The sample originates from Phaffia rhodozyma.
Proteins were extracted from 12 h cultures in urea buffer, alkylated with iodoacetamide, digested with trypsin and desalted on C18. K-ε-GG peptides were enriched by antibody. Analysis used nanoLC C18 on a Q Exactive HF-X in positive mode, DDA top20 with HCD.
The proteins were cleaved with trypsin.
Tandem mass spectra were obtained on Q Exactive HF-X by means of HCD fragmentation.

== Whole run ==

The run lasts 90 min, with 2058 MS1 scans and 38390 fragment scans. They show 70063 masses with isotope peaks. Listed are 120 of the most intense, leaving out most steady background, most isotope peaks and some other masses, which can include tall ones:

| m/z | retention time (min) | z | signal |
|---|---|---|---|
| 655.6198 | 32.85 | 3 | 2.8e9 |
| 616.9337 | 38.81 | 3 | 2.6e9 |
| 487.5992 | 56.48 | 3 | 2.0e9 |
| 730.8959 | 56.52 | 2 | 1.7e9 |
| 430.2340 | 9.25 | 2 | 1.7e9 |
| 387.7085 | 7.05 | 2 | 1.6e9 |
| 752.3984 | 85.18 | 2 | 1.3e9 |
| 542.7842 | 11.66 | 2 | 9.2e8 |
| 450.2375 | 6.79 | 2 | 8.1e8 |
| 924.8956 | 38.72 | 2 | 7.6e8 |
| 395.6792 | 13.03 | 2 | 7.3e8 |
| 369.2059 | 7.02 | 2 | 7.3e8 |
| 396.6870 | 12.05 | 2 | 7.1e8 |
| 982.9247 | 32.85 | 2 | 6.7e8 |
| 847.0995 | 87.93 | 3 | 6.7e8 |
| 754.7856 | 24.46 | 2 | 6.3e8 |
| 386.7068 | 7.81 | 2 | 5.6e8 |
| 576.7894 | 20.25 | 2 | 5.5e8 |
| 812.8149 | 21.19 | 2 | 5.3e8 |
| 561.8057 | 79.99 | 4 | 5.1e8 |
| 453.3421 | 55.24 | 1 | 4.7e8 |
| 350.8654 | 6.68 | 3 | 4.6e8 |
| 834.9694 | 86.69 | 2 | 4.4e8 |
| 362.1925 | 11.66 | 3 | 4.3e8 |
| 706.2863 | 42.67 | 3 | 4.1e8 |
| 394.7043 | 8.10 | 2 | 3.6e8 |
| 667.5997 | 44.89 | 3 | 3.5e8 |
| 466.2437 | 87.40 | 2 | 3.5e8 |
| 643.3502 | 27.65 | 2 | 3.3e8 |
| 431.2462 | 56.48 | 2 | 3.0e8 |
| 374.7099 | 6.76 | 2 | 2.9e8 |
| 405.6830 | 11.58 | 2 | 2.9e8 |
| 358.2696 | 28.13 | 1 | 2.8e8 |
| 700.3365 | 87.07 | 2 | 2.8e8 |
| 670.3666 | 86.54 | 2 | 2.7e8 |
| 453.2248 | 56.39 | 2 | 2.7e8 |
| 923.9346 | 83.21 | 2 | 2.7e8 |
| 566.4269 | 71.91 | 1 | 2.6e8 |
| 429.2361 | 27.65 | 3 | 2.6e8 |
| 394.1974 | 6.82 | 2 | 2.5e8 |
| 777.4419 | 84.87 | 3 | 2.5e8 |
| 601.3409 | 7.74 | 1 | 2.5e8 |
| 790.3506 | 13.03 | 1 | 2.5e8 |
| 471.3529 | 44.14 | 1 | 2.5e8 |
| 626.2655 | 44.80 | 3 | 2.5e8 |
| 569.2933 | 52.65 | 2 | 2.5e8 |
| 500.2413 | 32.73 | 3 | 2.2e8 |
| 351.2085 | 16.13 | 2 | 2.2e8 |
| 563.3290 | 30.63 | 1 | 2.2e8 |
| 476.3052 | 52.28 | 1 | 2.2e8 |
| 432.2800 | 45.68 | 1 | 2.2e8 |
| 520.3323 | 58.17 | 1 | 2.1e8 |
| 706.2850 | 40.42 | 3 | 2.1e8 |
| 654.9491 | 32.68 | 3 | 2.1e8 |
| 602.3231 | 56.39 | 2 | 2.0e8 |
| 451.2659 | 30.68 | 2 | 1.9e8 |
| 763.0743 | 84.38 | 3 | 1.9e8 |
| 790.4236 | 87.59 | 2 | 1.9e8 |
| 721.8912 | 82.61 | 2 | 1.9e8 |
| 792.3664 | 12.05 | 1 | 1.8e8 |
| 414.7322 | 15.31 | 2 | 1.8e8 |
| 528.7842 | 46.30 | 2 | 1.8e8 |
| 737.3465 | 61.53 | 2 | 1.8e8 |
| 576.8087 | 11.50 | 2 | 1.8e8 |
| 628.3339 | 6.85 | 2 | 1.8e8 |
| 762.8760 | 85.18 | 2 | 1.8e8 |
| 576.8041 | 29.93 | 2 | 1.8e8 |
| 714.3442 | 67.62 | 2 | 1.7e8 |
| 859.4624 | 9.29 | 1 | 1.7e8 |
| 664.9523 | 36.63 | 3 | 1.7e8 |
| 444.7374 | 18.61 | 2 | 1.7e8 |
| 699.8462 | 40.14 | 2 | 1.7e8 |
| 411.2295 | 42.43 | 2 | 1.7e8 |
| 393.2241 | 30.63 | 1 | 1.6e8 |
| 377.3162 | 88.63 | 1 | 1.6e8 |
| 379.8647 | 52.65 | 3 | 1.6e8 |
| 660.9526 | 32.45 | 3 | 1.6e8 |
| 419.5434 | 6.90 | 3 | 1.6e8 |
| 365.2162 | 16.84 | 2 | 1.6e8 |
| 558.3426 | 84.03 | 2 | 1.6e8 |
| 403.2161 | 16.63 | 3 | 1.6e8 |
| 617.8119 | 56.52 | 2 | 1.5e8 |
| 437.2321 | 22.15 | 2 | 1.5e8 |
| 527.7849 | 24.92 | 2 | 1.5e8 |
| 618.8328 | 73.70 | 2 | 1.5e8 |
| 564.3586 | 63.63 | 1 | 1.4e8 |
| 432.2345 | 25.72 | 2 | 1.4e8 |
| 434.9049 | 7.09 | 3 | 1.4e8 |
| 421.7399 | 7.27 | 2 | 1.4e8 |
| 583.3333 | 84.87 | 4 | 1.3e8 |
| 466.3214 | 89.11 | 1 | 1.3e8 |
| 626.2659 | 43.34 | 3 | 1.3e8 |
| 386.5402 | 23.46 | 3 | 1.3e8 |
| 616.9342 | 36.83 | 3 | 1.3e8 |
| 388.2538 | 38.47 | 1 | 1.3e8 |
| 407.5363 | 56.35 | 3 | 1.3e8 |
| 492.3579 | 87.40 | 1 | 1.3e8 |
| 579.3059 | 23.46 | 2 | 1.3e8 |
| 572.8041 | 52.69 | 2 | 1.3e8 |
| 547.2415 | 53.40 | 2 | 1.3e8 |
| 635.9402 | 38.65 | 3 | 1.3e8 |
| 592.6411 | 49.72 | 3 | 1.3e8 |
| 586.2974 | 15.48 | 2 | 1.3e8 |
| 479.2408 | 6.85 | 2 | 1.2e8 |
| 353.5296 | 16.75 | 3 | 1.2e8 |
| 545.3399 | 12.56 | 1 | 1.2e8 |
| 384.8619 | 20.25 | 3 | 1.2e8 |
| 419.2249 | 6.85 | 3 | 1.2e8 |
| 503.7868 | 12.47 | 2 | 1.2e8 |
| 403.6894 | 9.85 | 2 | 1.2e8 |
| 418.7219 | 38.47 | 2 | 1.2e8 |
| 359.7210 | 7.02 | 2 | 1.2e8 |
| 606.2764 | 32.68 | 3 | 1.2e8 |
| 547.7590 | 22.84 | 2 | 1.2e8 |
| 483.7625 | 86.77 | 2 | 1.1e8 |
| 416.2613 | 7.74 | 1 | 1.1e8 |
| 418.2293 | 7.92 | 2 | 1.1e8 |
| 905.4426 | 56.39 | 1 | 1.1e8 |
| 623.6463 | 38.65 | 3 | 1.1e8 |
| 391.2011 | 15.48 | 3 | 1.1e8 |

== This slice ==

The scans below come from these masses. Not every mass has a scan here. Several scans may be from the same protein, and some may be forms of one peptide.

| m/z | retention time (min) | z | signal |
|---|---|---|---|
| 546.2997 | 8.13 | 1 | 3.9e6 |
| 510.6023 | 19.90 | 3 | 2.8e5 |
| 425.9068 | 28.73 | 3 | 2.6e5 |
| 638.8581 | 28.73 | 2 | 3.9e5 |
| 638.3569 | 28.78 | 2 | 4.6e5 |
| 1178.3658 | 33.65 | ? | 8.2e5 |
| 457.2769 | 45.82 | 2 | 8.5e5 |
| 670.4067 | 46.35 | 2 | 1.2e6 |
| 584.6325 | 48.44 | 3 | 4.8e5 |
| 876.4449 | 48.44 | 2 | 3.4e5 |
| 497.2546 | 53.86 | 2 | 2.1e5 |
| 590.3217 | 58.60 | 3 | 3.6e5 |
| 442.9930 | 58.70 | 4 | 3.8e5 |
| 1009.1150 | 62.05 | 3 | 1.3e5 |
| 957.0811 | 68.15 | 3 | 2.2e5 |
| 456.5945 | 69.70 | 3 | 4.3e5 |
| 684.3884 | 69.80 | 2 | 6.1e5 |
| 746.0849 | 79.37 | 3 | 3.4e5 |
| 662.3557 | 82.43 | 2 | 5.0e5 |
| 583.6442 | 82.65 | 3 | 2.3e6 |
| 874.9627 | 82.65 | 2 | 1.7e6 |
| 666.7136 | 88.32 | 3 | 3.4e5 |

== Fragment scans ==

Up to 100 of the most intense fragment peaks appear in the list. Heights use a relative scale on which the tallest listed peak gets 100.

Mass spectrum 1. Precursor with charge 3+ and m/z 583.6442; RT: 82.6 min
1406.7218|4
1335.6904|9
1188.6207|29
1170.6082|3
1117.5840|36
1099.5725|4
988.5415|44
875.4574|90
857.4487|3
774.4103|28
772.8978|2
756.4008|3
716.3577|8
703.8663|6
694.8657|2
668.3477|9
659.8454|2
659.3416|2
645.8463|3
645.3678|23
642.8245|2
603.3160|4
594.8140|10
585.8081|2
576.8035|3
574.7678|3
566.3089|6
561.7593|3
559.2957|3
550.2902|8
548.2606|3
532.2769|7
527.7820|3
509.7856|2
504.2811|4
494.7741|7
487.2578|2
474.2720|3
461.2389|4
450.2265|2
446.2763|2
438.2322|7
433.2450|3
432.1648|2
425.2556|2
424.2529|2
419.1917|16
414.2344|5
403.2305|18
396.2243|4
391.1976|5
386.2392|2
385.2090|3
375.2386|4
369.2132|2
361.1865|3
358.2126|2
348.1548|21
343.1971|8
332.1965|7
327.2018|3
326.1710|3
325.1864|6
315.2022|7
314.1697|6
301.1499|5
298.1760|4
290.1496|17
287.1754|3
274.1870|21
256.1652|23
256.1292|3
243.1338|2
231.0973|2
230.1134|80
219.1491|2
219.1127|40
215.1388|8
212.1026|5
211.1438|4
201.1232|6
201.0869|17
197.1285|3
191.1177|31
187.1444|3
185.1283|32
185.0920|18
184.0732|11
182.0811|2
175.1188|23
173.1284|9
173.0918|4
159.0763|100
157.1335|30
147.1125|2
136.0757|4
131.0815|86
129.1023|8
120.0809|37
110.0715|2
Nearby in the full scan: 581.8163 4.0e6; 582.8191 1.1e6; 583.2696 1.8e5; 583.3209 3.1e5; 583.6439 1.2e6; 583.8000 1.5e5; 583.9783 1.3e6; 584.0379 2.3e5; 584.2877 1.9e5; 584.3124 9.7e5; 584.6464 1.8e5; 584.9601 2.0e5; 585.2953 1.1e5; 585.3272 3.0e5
Fragment annotation: 175.1188 is y1 +R; 274.1870 is y2 +V; 403.2305 is y3 +E; 645.3678 is y4 +K[GG]; 774.4103 is y5 +E; 875.4574 is y6 +T; 438.2322 is y6 2+; 988.5415 is y7 +I; 494.7741 is y7 2+; 1117.5840 is y8 +E; 559.2957 is y8 2+; 1188.6207 is y9 +A; 594.8140 is y9 2+; 1335.6904 is y10 +F; 668.3477 is y10 2+; 1406.7218 is y11 +A; 703.8663 is y11 2+; 159.0763 is b2 +SA; 230.1134 is b3 +A; 343.1971 is b4 +L; 414.2344 is b5 +A; 756.4008 is y5-H2O; 857.4487 is y6-H2O; 1099.5725 is y8-H2O; 550.2902 is y8-H2O 2+; 1170.6082 is y9-H2O; 585.8081 is y9-H2O 2+; 659.3416 is y10-H2O 2+; 694.8657 is y11-H2O 2+; 212.1026 is b3-H2O; 325.1864 is b4-H2O; 396.2243 is b5-H2O; 131.0815 is a2; 315.2022 is a4; 386.2392 is a5; 157.1335 is int. AL-CO; 173.0918 is int. AE-CO; 185.1283 is int. AL; 187.1444 is int. IT-CO; 191.1177 is int. AF-CO; 197.1285 is int. IT-H2O; 201.0869 is int. AE; 215.1388 is int. IT; 219.1127 is int. AF; 231.0973 is int. TE; 243.1338 is int. EI; 256.1652 is int. AAL; 290.1496 is int. AFA; 314.1697 is int. AEI; 327.2018 is int. AALA; 332.1965 is int. LAF; 348.1548 is int. FAE; 419.1917 is int. AFAE; 461.2389 is int. FAEI; 120.0809 is imm F; 659.8454 is y10-H2O 2+ M+1
First choice: SAALAFAEITEK[GG]EVR 99%

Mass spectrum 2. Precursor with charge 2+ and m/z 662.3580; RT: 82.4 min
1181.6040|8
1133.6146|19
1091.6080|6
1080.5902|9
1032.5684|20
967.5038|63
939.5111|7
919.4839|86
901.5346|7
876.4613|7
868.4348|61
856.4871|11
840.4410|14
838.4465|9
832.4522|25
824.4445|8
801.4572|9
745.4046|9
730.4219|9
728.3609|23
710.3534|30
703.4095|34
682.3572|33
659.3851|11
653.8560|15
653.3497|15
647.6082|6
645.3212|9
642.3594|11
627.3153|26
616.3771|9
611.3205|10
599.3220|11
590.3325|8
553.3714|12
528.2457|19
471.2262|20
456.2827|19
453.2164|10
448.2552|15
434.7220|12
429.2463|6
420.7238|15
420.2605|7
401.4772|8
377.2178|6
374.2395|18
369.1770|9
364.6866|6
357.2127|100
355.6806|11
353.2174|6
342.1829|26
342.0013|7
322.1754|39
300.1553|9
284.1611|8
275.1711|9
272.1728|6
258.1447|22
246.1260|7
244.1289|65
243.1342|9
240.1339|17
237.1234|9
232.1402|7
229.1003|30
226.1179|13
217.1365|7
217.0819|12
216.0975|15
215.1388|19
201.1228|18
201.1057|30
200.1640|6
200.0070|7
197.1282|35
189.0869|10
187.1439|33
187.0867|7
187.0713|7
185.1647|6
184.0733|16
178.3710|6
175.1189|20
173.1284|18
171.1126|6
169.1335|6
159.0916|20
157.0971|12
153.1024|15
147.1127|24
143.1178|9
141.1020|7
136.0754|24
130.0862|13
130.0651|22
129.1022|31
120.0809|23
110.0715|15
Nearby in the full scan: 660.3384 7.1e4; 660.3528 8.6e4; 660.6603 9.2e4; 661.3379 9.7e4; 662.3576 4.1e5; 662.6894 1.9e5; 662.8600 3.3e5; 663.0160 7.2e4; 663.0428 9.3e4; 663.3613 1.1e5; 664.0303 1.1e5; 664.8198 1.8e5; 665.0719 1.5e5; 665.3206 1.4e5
Fragment annotation: nothing assigned
First choice: unassigned

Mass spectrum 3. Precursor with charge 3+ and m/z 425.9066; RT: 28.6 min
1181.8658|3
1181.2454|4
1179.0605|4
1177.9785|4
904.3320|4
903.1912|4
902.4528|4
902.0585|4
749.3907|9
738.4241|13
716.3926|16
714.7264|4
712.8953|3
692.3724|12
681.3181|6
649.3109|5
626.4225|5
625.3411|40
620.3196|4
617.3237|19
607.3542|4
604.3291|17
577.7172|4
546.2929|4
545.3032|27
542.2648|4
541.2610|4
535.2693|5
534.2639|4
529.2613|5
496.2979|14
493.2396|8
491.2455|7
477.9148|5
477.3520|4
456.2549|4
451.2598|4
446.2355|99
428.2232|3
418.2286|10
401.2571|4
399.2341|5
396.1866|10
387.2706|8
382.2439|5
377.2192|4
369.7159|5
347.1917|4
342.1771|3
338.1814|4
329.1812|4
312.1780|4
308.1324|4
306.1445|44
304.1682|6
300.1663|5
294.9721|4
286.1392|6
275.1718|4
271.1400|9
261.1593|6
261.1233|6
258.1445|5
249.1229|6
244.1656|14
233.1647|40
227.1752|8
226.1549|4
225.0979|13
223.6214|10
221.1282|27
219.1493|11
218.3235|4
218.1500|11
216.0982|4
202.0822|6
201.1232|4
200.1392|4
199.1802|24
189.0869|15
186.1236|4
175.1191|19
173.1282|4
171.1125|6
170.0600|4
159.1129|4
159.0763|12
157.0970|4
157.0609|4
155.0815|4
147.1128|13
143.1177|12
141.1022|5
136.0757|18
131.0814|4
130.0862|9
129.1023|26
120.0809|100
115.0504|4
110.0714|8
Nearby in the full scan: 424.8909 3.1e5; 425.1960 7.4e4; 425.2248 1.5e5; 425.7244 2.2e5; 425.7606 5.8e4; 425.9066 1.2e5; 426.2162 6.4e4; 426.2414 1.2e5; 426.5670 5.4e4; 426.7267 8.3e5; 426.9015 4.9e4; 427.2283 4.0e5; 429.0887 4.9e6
Fragment annotation: 147.1128 is y1 +K; 218.1500 is y2 +A; 347.1917 is y3 +E; 418.2286 is y4 +A; 546.2929 is y5 +Q; 617.3237 is y6 +A; 716.3926 is y7 +V; 261.1593 is b2 +FI; 129.1023 is y1-H2O; 130.0862 is y1-NH3; 200.1392 is y2-H2O; 201.1232 is y2-NH3; 329.1812 is y3-H2O; 529.2613 is y5-NH3; 300.1663 is b3-H2O; 456.2549 is b8-H2O 2+; 233.1647 is a2; 271.1400 is int. AQA; 399.2341 is int. GK[GG]V; 120.0809 is imm F
First choice: FIGK[GG]VAQAEAK 99%

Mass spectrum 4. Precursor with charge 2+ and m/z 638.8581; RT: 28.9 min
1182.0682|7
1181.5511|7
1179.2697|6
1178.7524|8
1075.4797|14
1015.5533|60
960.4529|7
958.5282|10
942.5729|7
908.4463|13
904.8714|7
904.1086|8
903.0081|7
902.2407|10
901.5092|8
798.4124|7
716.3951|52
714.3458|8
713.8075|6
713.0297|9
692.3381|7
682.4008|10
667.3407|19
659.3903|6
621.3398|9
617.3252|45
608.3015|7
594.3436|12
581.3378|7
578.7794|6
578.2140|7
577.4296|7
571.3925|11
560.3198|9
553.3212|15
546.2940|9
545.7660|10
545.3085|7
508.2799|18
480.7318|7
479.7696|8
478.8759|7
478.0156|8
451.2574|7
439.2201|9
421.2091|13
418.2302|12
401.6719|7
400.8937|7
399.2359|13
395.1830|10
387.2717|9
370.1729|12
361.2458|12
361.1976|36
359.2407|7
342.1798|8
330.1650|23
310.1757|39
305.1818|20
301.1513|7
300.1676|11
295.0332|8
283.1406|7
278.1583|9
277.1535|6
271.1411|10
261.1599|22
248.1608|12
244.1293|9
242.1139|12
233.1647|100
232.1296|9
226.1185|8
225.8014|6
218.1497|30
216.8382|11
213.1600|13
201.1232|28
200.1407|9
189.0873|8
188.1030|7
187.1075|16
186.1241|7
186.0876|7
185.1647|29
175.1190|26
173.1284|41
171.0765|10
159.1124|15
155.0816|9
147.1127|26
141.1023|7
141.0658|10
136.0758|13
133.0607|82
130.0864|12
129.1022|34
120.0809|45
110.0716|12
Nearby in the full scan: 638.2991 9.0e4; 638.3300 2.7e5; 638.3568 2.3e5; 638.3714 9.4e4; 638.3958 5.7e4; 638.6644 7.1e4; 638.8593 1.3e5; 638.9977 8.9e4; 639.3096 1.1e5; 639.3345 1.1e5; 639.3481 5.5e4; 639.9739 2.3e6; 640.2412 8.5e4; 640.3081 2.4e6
Fragment annotation: 147.1127 is y1 +K; 218.1497 is y2 +A; 418.2302 is y4 +AE; 546.2940 is y5 +Q; 617.3252 is y6 +A; 716.3951 is y7 +V; 958.5282 is y8 +K[GG]; 479.7696 is y8 2+; 1015.5533 is y9 +G; 508.2799 is y9 2+; 261.1599 is b2 +FI; 560.3198 is b4 +GK[GG]; 659.3903 is b5 +V; 129.1022 is y1-H2O; 130.0864 is y1-NH3; 200.1407 is y2-H2O; 201.1232 is y2-NH3; 330.1650 is y3-NH3; 300.1676 is b3-H2O; 233.1647 is a2; 271.1411 is int. AQA; 399.2359 is int. GK[GG]V; 120.0809 is imm F
First choice: FIGK[GG]VAQAEAK as its M+1 isotope 99%

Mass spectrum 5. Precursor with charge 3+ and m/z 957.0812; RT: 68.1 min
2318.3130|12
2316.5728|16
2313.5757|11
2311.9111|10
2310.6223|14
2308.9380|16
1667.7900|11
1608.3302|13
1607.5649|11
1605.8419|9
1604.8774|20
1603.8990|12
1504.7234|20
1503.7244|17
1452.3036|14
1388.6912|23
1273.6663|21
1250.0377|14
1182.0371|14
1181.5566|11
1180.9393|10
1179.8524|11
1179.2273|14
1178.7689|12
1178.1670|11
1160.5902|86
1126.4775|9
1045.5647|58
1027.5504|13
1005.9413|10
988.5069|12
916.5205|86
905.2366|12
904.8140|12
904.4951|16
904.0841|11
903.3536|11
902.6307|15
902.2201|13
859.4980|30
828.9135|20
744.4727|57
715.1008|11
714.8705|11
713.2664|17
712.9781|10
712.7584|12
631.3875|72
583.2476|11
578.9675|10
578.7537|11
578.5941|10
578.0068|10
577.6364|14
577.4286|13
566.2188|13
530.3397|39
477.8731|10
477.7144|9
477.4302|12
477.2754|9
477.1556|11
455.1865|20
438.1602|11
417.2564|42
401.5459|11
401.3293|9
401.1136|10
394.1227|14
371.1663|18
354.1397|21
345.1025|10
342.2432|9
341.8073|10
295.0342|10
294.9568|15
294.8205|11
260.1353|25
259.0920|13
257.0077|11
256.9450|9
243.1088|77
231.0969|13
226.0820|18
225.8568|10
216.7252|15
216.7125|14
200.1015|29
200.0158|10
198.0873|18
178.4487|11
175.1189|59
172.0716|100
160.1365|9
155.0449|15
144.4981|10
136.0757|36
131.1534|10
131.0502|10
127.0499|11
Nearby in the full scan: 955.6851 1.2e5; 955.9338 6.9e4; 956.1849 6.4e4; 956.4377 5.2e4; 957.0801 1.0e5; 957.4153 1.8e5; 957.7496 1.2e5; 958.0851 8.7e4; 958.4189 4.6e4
Fragment annotation: 175.1189 is y1 +R; 417.2564 is y2 +K[GG]; 530.3397 is y3 +L; 631.3875 is y4 +T; 744.4727 is y5 +L; 859.4980 is y6 +D; 916.5205 is y7 +G; 1045.5647 is y8 +E; 1160.5902 is y9 +D; 1273.6663 is y10 +L; 1388.6912 is y11 +D; 1503.7244 is y12 +D; 1005.9413 is y16 2+; 1250.0377 is y20 2+; 172.0716 is b2 +GN; 243.1088 is b3 +A; 371.1663 is b4 +Q; 1027.5504 is y8-H2O; 1126.4775 is y18-NH3 2+; 155.0449 is b2-NH3; 226.0820 is b3-NH3; 354.1397 is b4-NH3; 455.1865 is b5-NH3; 583.2476 is b6-H2O; 713.2664 is b7-NH3; 200.1015 is int. AQ; 231.0969 is int. TE; 259.0920 is int. EE; 345.1025 is int. NDD; 394.1227 is int. DDY; 136.0757 is imm Y; 1504.7234 is y12 M+1
First choice: GNAQTEEENDDYDDLDEGDLTLK[GG]R 99%

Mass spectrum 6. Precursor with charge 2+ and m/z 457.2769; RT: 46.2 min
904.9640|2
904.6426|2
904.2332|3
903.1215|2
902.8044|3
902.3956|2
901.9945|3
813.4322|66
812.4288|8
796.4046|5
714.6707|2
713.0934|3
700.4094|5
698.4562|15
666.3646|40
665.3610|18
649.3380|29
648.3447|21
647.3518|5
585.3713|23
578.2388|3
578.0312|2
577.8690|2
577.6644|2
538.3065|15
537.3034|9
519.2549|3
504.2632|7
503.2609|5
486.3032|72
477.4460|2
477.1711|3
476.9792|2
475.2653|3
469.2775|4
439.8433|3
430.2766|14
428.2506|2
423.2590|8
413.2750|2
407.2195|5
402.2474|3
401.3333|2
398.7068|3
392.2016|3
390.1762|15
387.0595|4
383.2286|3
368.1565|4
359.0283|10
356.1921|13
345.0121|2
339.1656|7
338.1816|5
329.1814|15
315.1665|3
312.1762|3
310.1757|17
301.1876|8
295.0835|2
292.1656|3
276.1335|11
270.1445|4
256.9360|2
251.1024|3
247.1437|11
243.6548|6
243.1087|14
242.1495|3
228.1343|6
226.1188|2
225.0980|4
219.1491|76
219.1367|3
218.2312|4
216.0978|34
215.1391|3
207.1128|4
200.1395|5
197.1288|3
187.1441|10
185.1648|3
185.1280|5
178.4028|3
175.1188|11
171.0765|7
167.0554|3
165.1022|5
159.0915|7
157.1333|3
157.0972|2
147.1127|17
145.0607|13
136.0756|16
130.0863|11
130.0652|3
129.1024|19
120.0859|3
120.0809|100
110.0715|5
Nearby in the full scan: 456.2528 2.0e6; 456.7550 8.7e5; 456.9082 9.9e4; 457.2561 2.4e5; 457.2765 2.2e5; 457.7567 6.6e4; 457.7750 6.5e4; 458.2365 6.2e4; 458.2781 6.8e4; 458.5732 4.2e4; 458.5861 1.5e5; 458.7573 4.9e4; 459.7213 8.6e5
Fragment annotation: 175.1188 is y1 +R; 486.3032 is y4 +PLT; 243.6548 is y4 2+; 585.3713 is y5 +V; 698.4562 is y6 +L; 145.0607 is b2 +SG; 216.0978 is b3 +A; 329.1814 is b4 +L; 428.2506 is b5 +V; 469.2775 is y4-NH3; 301.1876 is a4
First choice: SGALVPLTR 95%
Looks chimeric with: VFQNLYK (2+), giving 147.1127 is y1; 247.1437 is b2; 310.1757 is y2; 423.2590 is y3; 537.3034 is y4; 665.3610 is y5; 812.4288 is y6

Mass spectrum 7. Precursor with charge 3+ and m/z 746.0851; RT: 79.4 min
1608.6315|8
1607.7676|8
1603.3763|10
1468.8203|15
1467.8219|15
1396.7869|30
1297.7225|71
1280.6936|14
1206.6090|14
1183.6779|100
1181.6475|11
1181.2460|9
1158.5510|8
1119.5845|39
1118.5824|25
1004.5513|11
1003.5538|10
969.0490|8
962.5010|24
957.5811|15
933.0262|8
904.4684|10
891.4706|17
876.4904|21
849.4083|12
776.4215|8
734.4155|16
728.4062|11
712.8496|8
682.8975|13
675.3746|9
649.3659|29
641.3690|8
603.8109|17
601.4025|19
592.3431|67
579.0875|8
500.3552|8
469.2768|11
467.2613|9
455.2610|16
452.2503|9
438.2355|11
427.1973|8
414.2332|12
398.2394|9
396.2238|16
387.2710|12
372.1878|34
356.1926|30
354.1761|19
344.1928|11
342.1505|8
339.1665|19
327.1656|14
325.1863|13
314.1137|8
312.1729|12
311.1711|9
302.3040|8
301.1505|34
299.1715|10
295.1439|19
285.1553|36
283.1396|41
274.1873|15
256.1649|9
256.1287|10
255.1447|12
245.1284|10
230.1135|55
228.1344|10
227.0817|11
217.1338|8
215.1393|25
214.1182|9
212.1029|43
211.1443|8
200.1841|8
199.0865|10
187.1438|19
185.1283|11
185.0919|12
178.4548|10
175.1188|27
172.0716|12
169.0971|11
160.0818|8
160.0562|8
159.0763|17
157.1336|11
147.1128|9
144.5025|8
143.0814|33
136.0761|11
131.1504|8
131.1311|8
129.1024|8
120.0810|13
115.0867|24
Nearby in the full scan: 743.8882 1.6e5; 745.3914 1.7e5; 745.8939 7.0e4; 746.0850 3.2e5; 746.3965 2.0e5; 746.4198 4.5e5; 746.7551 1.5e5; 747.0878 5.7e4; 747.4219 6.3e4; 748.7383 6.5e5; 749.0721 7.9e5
Fragment annotation: 175.1188 is y1 +R; 274.1873 is y2 +V; 387.2710 is y3 +I; 500.3552 is y4 +L; 601.4025 is y5 +T; 957.5811 is y7 +NK[GG]; 1183.6779 is y9 +PE; 592.3431 is y9 2+; 1297.7225 is y10 +N; 649.3659 is y10 2+; 1396.7869 is y11 +V; 1467.8219 is y12 +A; 734.4155 is y12 2+; 876.4904 is y15 2+ +GNL; 933.0262 is y16 2+ +L; 143.0814 is b2 +AA; 230.1135 is b3 +S; 301.1505 is b4 +A; 372.1878 is b5 +A; 1280.6936 is y10-NH3; 212.1029 is b3-H2O; 283.1396 is b4-H2O; 354.1761 is b5-H2O; 467.2613 is b6-H2O; 115.0867 is a2; 344.1928 is a5; 157.1336 is int. AL-CO; 159.0763 is int. AS; 172.0716 is int. GN; 185.1283 is int. AL; 187.1438 is int. TL-CO; 214.1182 is int. VN; 215.1393 is int. TL; 228.1344 is int. NL; 285.1553 is int. LGN; 299.1715 is int. NLA; 311.1711 is int. VNP; 356.1926 is int. ALGN; 398.2394 is int. LGNL; 1468.8203 is y12 M+1
First choice: AASAALGNLAVNPENK[GG]TLIVR 99%
Looks chimeric with: GVVC[Carbamidomethyl]LAYSPLAQGR (2+), giving 256.1649 is b3; 641.3690 is y6; 728.4062 is y7; 891.4706 is y8; 962.5010 is y9

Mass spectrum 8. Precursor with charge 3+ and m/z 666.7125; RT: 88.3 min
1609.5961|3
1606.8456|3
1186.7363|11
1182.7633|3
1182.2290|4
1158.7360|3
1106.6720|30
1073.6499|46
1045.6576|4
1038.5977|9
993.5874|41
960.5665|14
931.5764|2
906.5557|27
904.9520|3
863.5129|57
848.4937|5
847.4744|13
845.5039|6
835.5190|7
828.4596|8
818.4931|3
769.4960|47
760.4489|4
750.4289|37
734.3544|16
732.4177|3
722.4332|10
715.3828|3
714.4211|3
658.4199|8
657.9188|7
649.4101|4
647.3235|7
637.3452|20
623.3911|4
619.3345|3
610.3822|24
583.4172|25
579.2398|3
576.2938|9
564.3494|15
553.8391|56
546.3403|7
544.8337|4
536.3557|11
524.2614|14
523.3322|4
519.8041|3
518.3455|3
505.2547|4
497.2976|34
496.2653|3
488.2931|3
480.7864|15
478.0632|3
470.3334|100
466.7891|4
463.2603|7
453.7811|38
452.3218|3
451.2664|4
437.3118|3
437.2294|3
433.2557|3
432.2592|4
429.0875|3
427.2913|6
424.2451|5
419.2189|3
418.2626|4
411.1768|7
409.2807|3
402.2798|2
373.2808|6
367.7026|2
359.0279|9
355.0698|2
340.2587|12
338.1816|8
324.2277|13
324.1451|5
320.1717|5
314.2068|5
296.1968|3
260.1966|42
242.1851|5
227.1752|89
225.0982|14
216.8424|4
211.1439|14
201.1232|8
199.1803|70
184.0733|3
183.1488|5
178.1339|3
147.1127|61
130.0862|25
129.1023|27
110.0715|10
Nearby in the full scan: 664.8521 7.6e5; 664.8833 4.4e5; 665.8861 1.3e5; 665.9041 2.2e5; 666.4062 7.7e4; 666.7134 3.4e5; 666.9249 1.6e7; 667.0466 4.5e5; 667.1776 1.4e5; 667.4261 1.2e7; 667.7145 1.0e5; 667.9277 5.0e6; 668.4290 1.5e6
Fragment annotation: 505.2547 is y4; 576.2938 is y5 +A; 647.3235 is y6 +A; 734.3544 is y7 +S; 227.1752 is b2 +LL; 451.2664 is b4 +HS; 715.3828 is b6 +TY; 828.4596 is b7 +L; 463.2603 is b8 2+ +P; 1038.5977 is b9 +L; 519.8041 is b9 2+; 433.2557 is b4-H2O; 199.1803 is a2; 110.0715 is imm H
First choice: LLHSTYLPLILSAAAC[Carbamidomethyl]VR 98%

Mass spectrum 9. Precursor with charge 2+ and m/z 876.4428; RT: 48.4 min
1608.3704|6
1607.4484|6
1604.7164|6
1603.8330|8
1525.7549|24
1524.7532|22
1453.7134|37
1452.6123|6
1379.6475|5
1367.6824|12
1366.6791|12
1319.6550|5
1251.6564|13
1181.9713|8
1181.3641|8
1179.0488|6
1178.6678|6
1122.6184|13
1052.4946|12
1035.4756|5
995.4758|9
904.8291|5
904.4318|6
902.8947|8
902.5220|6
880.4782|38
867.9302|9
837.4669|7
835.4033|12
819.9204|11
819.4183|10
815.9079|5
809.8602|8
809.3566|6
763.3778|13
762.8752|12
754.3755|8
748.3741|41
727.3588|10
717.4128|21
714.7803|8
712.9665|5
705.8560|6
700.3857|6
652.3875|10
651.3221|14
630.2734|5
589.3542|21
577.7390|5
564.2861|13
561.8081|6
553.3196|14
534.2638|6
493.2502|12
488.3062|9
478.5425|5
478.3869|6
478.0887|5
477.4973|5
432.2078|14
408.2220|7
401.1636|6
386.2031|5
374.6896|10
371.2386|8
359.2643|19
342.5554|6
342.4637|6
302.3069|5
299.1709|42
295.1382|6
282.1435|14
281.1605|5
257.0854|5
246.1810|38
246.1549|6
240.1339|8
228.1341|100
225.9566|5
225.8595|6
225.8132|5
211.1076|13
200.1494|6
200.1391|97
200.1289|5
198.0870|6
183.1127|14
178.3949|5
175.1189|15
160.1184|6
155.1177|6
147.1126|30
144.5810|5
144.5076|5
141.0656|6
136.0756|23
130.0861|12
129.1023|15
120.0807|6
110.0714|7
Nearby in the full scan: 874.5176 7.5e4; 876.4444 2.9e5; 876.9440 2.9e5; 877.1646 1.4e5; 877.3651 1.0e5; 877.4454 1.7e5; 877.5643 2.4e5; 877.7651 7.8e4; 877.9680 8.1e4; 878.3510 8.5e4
Fragment annotation: 147.1126 is y1 +K; 246.1810 is y2 +V; 359.2643 is y3 +I; 488.3062 is y4 +E; 589.3542 is y5 +T; 717.4128 is y6 +Q; 880.4782 is y7 +Y; 1122.6184 is y8 +K[GG]; 561.8081 is y8 2+; 1251.6564 is y9 +E; 1366.6791 is y10 +D; 1453.7134 is y11 +S; 727.3588 is y11 2+; 1524.7532 is y12 +A; 762.8752 is y12 2+; 819.4183 is y13 2+ +L; 228.1341 is b2 +NL; 299.1709 is b3 +A; 386.2031 is b4 +S; 630.2734 is b6 +DE; 1035.4756 is b8 +K[GG]Y; 129.1023 is y1-H2O; 130.0861 is y1-NH3; 700.3857 is y6-NH3; 211.1076 is b2-NH3; 281.1605 is b3-H2O; 282.1435 is b3-NH3; 200.1391 is a2; 867.9302 is parent-NH3 2+; 534.2638 is int. K[GG]YQ; 136.0756 is imm Y; 763.3778 is y12 2+ M+1; 819.9204 is y13 2+ M+1; 1367.6824 is y10 M+1; 1525.7549 is y12 M+1
First choice: NLASDEK[GG]YQTEIVK 99%

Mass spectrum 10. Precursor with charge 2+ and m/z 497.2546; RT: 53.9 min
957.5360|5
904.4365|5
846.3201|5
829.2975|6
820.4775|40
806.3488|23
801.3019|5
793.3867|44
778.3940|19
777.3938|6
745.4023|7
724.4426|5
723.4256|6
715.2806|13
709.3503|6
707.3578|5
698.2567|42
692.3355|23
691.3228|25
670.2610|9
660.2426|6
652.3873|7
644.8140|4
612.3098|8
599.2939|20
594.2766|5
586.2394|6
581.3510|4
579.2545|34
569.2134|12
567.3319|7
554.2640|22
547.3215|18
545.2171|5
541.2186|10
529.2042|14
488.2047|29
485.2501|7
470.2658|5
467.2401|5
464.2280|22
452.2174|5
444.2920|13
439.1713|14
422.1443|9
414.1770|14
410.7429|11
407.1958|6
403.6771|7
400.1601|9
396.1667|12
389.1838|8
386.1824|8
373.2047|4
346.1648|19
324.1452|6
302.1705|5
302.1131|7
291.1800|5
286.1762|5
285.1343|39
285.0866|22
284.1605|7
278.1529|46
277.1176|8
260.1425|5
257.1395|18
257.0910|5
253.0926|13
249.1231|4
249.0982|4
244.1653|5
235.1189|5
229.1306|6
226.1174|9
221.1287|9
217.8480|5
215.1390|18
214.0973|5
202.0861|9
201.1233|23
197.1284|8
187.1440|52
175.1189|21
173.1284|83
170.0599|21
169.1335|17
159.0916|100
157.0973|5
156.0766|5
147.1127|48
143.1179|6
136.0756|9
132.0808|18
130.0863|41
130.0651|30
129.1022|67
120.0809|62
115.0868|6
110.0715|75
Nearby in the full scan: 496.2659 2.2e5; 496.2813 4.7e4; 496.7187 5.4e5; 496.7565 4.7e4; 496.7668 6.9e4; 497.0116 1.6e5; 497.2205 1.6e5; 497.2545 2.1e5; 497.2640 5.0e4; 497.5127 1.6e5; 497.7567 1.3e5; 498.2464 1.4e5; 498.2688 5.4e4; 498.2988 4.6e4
Fragment annotation: 175.1189 is y1 +R; 464.2280 is y4 +SMA; 579.2545 is y5 +D; 692.3355 is y6 +L; 793.3867 is y7 +T; 201.1233 is b2 +SL; 302.1705 is b3 +T; 229.1306 is y2-NH3; 284.1605 is b3-H2O; 173.1284 is a2
First choice: SLTLDSMAR 99%
Looks chimeric with: HFTVNFGPQHPAAHGVLR (4+), giving 285.1343 is b2; 386.1824 is b3; 444.2920 is y4; 485.2501 is b4; 581.3510 is y5; 599.2939 is b5; 652.3873 is y6; 723.4256 is y7; 820.4775 is y8; 957.5360 is y9

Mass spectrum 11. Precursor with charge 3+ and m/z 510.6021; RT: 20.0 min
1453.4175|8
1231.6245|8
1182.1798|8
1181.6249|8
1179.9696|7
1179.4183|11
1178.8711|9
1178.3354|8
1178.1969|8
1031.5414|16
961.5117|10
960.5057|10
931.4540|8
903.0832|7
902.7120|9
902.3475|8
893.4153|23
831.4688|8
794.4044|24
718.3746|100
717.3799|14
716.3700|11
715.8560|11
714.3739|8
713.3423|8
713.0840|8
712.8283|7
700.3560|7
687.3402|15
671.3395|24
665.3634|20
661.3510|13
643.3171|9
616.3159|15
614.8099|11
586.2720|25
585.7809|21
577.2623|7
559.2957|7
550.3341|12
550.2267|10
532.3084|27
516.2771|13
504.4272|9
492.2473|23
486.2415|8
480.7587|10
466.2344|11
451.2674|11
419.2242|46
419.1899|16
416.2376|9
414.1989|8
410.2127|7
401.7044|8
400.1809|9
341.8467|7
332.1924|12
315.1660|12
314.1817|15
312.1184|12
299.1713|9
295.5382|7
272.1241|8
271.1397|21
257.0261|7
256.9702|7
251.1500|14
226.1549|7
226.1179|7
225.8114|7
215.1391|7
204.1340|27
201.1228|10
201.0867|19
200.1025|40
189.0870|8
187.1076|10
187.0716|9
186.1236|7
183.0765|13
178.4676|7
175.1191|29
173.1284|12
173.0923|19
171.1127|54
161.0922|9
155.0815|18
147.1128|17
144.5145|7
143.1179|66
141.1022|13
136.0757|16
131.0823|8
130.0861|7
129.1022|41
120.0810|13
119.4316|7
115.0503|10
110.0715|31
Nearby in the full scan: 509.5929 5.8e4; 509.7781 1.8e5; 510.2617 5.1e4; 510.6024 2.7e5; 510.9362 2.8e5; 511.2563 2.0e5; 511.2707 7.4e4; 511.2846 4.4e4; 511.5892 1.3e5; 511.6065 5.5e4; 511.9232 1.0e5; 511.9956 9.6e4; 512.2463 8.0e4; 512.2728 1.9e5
Fragment annotation: 147.1128 is y1 +K; 204.1340 is y2 +G; 332.1924 is y3 +Q; 419.2242 is y4 +S; 532.3084 is y5 +L; 661.3510 is y6 +E; 718.3746 is y7 +G; 960.5057 is y8 +K[GG]; 480.7587 is y8 2+; 1031.5414 is y9 +A; 516.2771 is y9 2+; 1231.6245 is y11 +AE; 616.3159 is y11 2+; 171.1127 is b2 +VA; 299.1713 is b3 +Q; 129.1022 is y1-H2O; 130.0861 is y1-NH3; 186.1236 is y2-H2O; 187.1076 is y2-NH3; 314.1817 is y3-H2O; 315.1660 is y3-NH3; 700.3560 is y7-H2O; 671.3395 is y12-H2O 2+; 143.1179 is a2; 271.1397 is int. AQA; 272.1241 is int. AEA; 400.1809 is int. AQAE; 961.5117 is y8 M+1
First choice: VAQAEAK[GG]GELSQGK 99%

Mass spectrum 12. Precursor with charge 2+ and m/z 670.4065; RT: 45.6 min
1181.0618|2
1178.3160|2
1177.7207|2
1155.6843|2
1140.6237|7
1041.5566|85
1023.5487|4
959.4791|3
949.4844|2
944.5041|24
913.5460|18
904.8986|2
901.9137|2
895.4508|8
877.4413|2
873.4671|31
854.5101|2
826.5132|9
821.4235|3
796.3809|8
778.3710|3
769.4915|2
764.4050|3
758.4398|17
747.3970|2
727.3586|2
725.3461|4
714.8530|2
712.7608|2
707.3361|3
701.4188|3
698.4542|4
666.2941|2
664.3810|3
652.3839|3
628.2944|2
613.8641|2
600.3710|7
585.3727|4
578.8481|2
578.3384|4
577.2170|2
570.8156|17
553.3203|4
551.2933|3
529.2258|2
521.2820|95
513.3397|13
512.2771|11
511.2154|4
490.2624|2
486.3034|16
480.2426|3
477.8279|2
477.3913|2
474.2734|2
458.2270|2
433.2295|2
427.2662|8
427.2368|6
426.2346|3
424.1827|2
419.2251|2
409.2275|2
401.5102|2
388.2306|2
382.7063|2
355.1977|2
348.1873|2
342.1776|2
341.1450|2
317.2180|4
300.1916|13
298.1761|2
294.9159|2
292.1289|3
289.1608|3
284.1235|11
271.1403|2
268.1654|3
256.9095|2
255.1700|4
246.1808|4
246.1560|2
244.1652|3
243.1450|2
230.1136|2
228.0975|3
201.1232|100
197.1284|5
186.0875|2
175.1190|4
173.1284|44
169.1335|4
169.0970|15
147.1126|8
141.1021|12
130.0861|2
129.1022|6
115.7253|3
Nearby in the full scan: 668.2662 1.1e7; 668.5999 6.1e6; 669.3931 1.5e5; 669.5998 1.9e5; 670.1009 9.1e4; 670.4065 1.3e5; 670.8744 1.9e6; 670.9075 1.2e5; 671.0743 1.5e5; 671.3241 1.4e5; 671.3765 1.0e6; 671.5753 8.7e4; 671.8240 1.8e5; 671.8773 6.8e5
Relative to scan 6, the neutral mass is about 426.26 Da heavier. Recurring here: that scan's y1, y4, y5 and y6. Shifted by that mass: that scan's b5 to 854.5101 (b8 here).
Fragment annotation: 175.1190 is y1 +R; 486.3034 is y4 +PLT; 585.3727 is y5 +V; 698.4542 is y6 +L; 769.4915 is y7 +A; 826.5132 is y8 +G; 913.5460 is y9 +S; 1155.6843 is y10 +K[GG]; 613.8641 is y11 2+ +A; 427.2662 is b3 +IAK[GG]; 854.5101 is b8
First choice: IAK[GG]SGALVPLTR 90%

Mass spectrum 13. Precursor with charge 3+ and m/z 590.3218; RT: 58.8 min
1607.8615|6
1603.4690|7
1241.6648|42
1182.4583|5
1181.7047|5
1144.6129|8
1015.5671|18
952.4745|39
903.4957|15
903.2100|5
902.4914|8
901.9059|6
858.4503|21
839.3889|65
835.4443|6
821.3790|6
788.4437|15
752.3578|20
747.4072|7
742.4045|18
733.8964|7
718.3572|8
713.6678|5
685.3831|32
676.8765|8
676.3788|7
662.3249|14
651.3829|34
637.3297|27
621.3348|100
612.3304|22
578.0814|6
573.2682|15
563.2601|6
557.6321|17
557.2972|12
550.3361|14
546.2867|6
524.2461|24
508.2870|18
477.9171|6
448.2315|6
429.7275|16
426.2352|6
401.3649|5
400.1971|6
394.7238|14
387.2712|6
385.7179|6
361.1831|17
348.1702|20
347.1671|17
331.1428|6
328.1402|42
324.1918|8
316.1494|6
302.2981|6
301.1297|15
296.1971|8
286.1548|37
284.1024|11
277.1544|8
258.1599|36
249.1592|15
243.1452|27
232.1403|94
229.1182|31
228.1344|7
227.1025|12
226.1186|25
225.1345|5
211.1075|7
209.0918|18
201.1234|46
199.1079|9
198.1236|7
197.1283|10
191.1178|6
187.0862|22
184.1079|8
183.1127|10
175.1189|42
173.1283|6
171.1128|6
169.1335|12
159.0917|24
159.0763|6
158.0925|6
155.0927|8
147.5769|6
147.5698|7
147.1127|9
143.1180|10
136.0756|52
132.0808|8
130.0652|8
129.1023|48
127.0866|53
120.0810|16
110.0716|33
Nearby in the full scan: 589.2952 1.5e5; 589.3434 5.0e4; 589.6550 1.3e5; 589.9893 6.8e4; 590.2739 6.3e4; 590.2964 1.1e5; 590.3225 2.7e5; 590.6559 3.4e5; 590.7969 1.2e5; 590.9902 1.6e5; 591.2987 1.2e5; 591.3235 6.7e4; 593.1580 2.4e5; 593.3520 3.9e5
Fragment annotation: 175.1189 is y1 +R; 387.2712 is y3 +LV; 550.3361 is y4 +Y; 651.3829 is y5 +T; 788.4437 is y6 +H; 394.7238 is y6 2+; 1015.5671 is y9 +GGL; 508.2870 is y9 2+; 1144.6129 is y10 +E; 1241.6648 is y11 +P; 621.3348 is y11 2+; 685.3831 is y12 2+ +K; 742.4045 is y13 2+ +N; 835.4443 is y14 2+ +W; 557.2972 is y14 3+; 286.1548 is b2 +VW; 400.1971 is b3 +N; 158.0925 is y1-NH3; 385.7179 is y6-H2O 2+; 612.3304 is y11-H2O 2+; 676.3788 is y12-H2O 2+; 676.8765 is y12-NH3 2+; 733.8964 is y13-NH3 2+; 258.1599 is a2; 228.1344 is int. GGL; 110.0716 is imm H; 136.0756 is imm Y; 159.0917 is imm W; 557.6321 is y14 3+ M+1
First choice: VWNKPEGGLHTYLVR 99%

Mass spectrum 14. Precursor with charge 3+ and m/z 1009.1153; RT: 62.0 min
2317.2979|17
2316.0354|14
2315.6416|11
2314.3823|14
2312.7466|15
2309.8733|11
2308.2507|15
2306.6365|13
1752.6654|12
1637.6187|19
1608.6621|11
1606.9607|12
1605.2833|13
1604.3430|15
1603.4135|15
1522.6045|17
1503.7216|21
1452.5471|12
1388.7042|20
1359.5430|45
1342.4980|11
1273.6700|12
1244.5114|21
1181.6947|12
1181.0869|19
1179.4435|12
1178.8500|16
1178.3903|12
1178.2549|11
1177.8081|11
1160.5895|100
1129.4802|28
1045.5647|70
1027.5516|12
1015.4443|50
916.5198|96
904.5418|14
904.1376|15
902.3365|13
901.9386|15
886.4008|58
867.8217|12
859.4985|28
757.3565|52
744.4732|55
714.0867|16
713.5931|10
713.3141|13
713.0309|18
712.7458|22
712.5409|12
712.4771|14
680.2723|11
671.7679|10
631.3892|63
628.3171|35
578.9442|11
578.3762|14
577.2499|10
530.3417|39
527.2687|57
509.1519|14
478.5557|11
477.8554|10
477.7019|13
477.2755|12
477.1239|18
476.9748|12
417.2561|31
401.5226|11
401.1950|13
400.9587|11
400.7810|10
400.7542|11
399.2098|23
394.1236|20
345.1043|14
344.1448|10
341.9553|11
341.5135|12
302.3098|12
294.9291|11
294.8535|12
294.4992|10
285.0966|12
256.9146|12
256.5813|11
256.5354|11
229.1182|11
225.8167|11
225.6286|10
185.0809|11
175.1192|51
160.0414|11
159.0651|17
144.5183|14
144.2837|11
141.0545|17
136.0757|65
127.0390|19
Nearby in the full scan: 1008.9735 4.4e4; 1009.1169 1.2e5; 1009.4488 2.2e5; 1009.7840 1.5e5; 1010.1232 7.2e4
Against scan 5, this peptide measures about 156.10 Da heavier. Recurring here: that scan's y5, y6, y7, y8, y9, y10, y11 and y12. Moved by the same mass: scan 5's b3 to 399.2098 (b4 here), b4 to 527.2687 (b5 here).
Fragment annotation: 175.1192 is y1 +R; 417.2561 is y2 +K[GG]; 530.3417 is y3 +L; 631.3892 is y4 +T; 744.4732 is y5 +L; 859.4985 is y6 +D; 916.5198 is y7 +G; 1045.5647 is y8 +E; 1160.5895 is y9 +D; 1273.6700 is y10 +L; 1388.7042 is y11 +D; 1503.7216 is y12 +D; 399.2098 is b4; 527.2687 is b5 +Q; 628.3171 is b6 +T; 757.3565 is b7 +E; 886.4008 is b8 +E; 1015.4443 is b9 +E; 1129.4802 is b10 +N; 1244.5114 is b11 +D; 1359.5430 is b12 +D; 680.2723 is b12 2+; 1522.6045 is b13 +Y; 1637.6187 is b14 +D; 1752.6654 is b15 +D; 1027.5516 is y8-H2O; 671.7679 is b12-NH3 2+; 867.8217 is b15-H2O 2+; 229.1182 is int. DL; 344.1448 is int. DDL; 345.1043 is int. NDD; 394.1236 is int. DDY; 509.1519 is int. DDYD; 136.0757 is imm Y
First choice: RGNAQTEEENDDYDDLDEGDLTLK[GG]R 99%

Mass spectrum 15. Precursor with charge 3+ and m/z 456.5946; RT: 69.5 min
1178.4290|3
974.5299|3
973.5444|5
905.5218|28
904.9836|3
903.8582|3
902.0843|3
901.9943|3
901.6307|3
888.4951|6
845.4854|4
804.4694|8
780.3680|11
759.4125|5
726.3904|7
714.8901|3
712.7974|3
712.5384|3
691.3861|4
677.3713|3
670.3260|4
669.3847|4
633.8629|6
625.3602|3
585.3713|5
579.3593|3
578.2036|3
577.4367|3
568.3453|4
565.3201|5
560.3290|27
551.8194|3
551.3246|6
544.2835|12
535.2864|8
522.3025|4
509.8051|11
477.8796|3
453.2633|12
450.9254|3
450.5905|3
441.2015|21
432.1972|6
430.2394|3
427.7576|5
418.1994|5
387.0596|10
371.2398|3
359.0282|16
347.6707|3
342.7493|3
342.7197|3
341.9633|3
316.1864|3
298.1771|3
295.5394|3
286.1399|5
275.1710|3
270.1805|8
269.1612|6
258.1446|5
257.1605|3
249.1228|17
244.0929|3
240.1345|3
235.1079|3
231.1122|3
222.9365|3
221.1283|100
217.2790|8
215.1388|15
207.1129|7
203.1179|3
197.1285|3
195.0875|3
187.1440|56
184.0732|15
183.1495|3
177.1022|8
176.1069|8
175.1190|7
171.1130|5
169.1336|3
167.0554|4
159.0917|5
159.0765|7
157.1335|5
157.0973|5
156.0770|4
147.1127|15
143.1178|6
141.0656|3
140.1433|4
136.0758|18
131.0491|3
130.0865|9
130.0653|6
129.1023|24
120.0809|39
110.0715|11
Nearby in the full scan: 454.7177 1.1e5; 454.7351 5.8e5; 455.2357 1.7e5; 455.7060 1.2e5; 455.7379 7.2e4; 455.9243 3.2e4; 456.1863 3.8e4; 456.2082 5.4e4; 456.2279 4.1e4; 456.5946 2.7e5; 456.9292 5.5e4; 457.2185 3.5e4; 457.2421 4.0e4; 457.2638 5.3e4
Fragment annotation: 147.1127 is y1 +K; 275.1710 is y2 +Q; 535.2864 is y4 +PY; 691.3861 is y5 +R; 804.4694 is y6 +L; 905.5218 is y7 +T; 453.2633 is y7 2+; 509.8051 is y8 2+ +L; 560.3290 is y9 2+ +T; 633.8629 is y10 2+ +F; 249.1228 is b2 +TF; 129.1023 is y1-H2O; 130.0865 is y1-NH3; 257.1605 is y2-H2O; 258.1446 is y2-NH3; 888.4951 is y7-NH3; 551.3246 is y9-H2O 2+; 551.8194 is y9-NH3 2+; 231.1122 is b2-H2O; 221.1283 is a2; 450.5905 is parent-H2O 3+; 187.1440 is int. TL-CO; 197.1285 is int. TL-H2O; 215.1388 is int. TL; 298.1771 is int. TLT-H2O; 316.1864 is int. TLT; 371.2398 is int. TLR; 120.0809 is imm F; 136.0758 is imm Y; 450.9254 is parent-H2O 3+ M+1
First choice: TFTLTLRPYQK 99%

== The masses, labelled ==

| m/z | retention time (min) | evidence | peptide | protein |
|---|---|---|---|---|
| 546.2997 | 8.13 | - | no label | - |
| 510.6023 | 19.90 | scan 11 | VAQAEAK[GG]GELSQGK | Delta 8-(E)-sphingolipid desaturase (A0A0F7SGE1) |
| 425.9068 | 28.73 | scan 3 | FIGK[GG]VAQAEAK | Delta 8-(E)-sphingolipid desaturase (A0A0F7SGE1) |
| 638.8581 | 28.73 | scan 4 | FIGK[GG]VAQAEAK as its M+1 isotope | Delta 8-(E)-sphingolipid desaturase (A0A0F7SGE1) |
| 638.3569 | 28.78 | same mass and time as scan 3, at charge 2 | FIGK[GG]VAQAEAK | Delta 8-(E)-sphingolipid desaturase (A0A0F7SGE1) |
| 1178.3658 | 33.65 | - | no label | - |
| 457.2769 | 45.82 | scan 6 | SGALVPLTR | Vacuolar protein 8 (A0A0F7STC1) |
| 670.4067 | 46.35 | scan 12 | IAK[GG]SGALVPLTR | Vacuolar protein 8 (A0A0F7STC1) |
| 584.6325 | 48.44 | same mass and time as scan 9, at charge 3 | NLASDEK[GG]YQTEIVK | Vacuolar protein 8 (A0A0F7STC1) |
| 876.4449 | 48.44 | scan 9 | NLASDEK[GG]YQTEIVK | Vacuolar protein 8 (A0A0F7STC1) |
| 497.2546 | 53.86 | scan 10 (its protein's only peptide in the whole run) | SLTLDSMAR | 26S proteasome regulatory complex, subunit RPN7/PSMD6 (A0A0F7SHX0) (rests on one peptide) |
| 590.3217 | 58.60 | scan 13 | VWNKPEGGLHTYLVR | Vacuolar protein 8 (A0A0F7STC1) |
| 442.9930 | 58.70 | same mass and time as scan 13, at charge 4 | VWNKPEGGLHTYLVR | Vacuolar protein 8 (A0A0F7STC1) |
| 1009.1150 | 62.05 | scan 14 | RGNAQTEEENDDYDDLDEGDLTLK[GG]R | G-protein coupled receptor-carbon and camp sensor protein (A0A0F7SKH0) |
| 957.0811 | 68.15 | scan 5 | GNAQTEEENDDYDDLDEGDLTLK[GG]R | G-protein coupled receptor-carbon and camp sensor protein (A0A0F7SKH0) |
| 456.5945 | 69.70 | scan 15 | TFTLTLRPYQK | Dna repair protein rad5 (A0A0F7SUJ0) |
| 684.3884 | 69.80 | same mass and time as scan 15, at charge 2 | TFTLTLRPYQK | Dna repair protein rad5 (A0A0F7SUJ0) |
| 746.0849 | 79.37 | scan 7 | AASAALGNLAVNPENK[GG]TLIVR | Vacuolar protein 8 (A0A0F7STC1) |
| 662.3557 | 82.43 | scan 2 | no label | - |
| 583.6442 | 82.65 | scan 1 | SAALAFAEITEK[GG]EVR | Vacuolar protein 8 (A0A0F7STC1) |
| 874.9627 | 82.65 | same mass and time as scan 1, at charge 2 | SAALAFAEITEK[GG]EVR | Vacuolar protein 8 (A0A0F7STC1) |
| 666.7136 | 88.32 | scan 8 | LLHSTYLPLILSAAAC[Carbamidomethyl]VR | Vacuolar protein 8 (A0A0F7STC1) |

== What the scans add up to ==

- Scans 1, 6, 7, 8, 9, 12 and 13: 7 peptides of Vacuolar protein 8 (A0A0F7STC1, Phaffia rhodozyma). These scans cover residues 58-72, 96-116, 155-166, 269-282, 292-309 and 450-464 of its 611 residues.
- Scans 3, 4 and 11: 2 peptides of Delta 8-(E)-sphingolipid desaturase (A0A0F7SGE1, Phaffia rhodozyma). These scans cover residues 539-556 of its 556 residues.
- Scans 5 and 14: 2 peptides of G-protein coupled receptor-carbon and camp sensor protein (A0A0F7SKH0, Phaffia rhodozyma). These scans cover residues 113-137 of its 294 residues.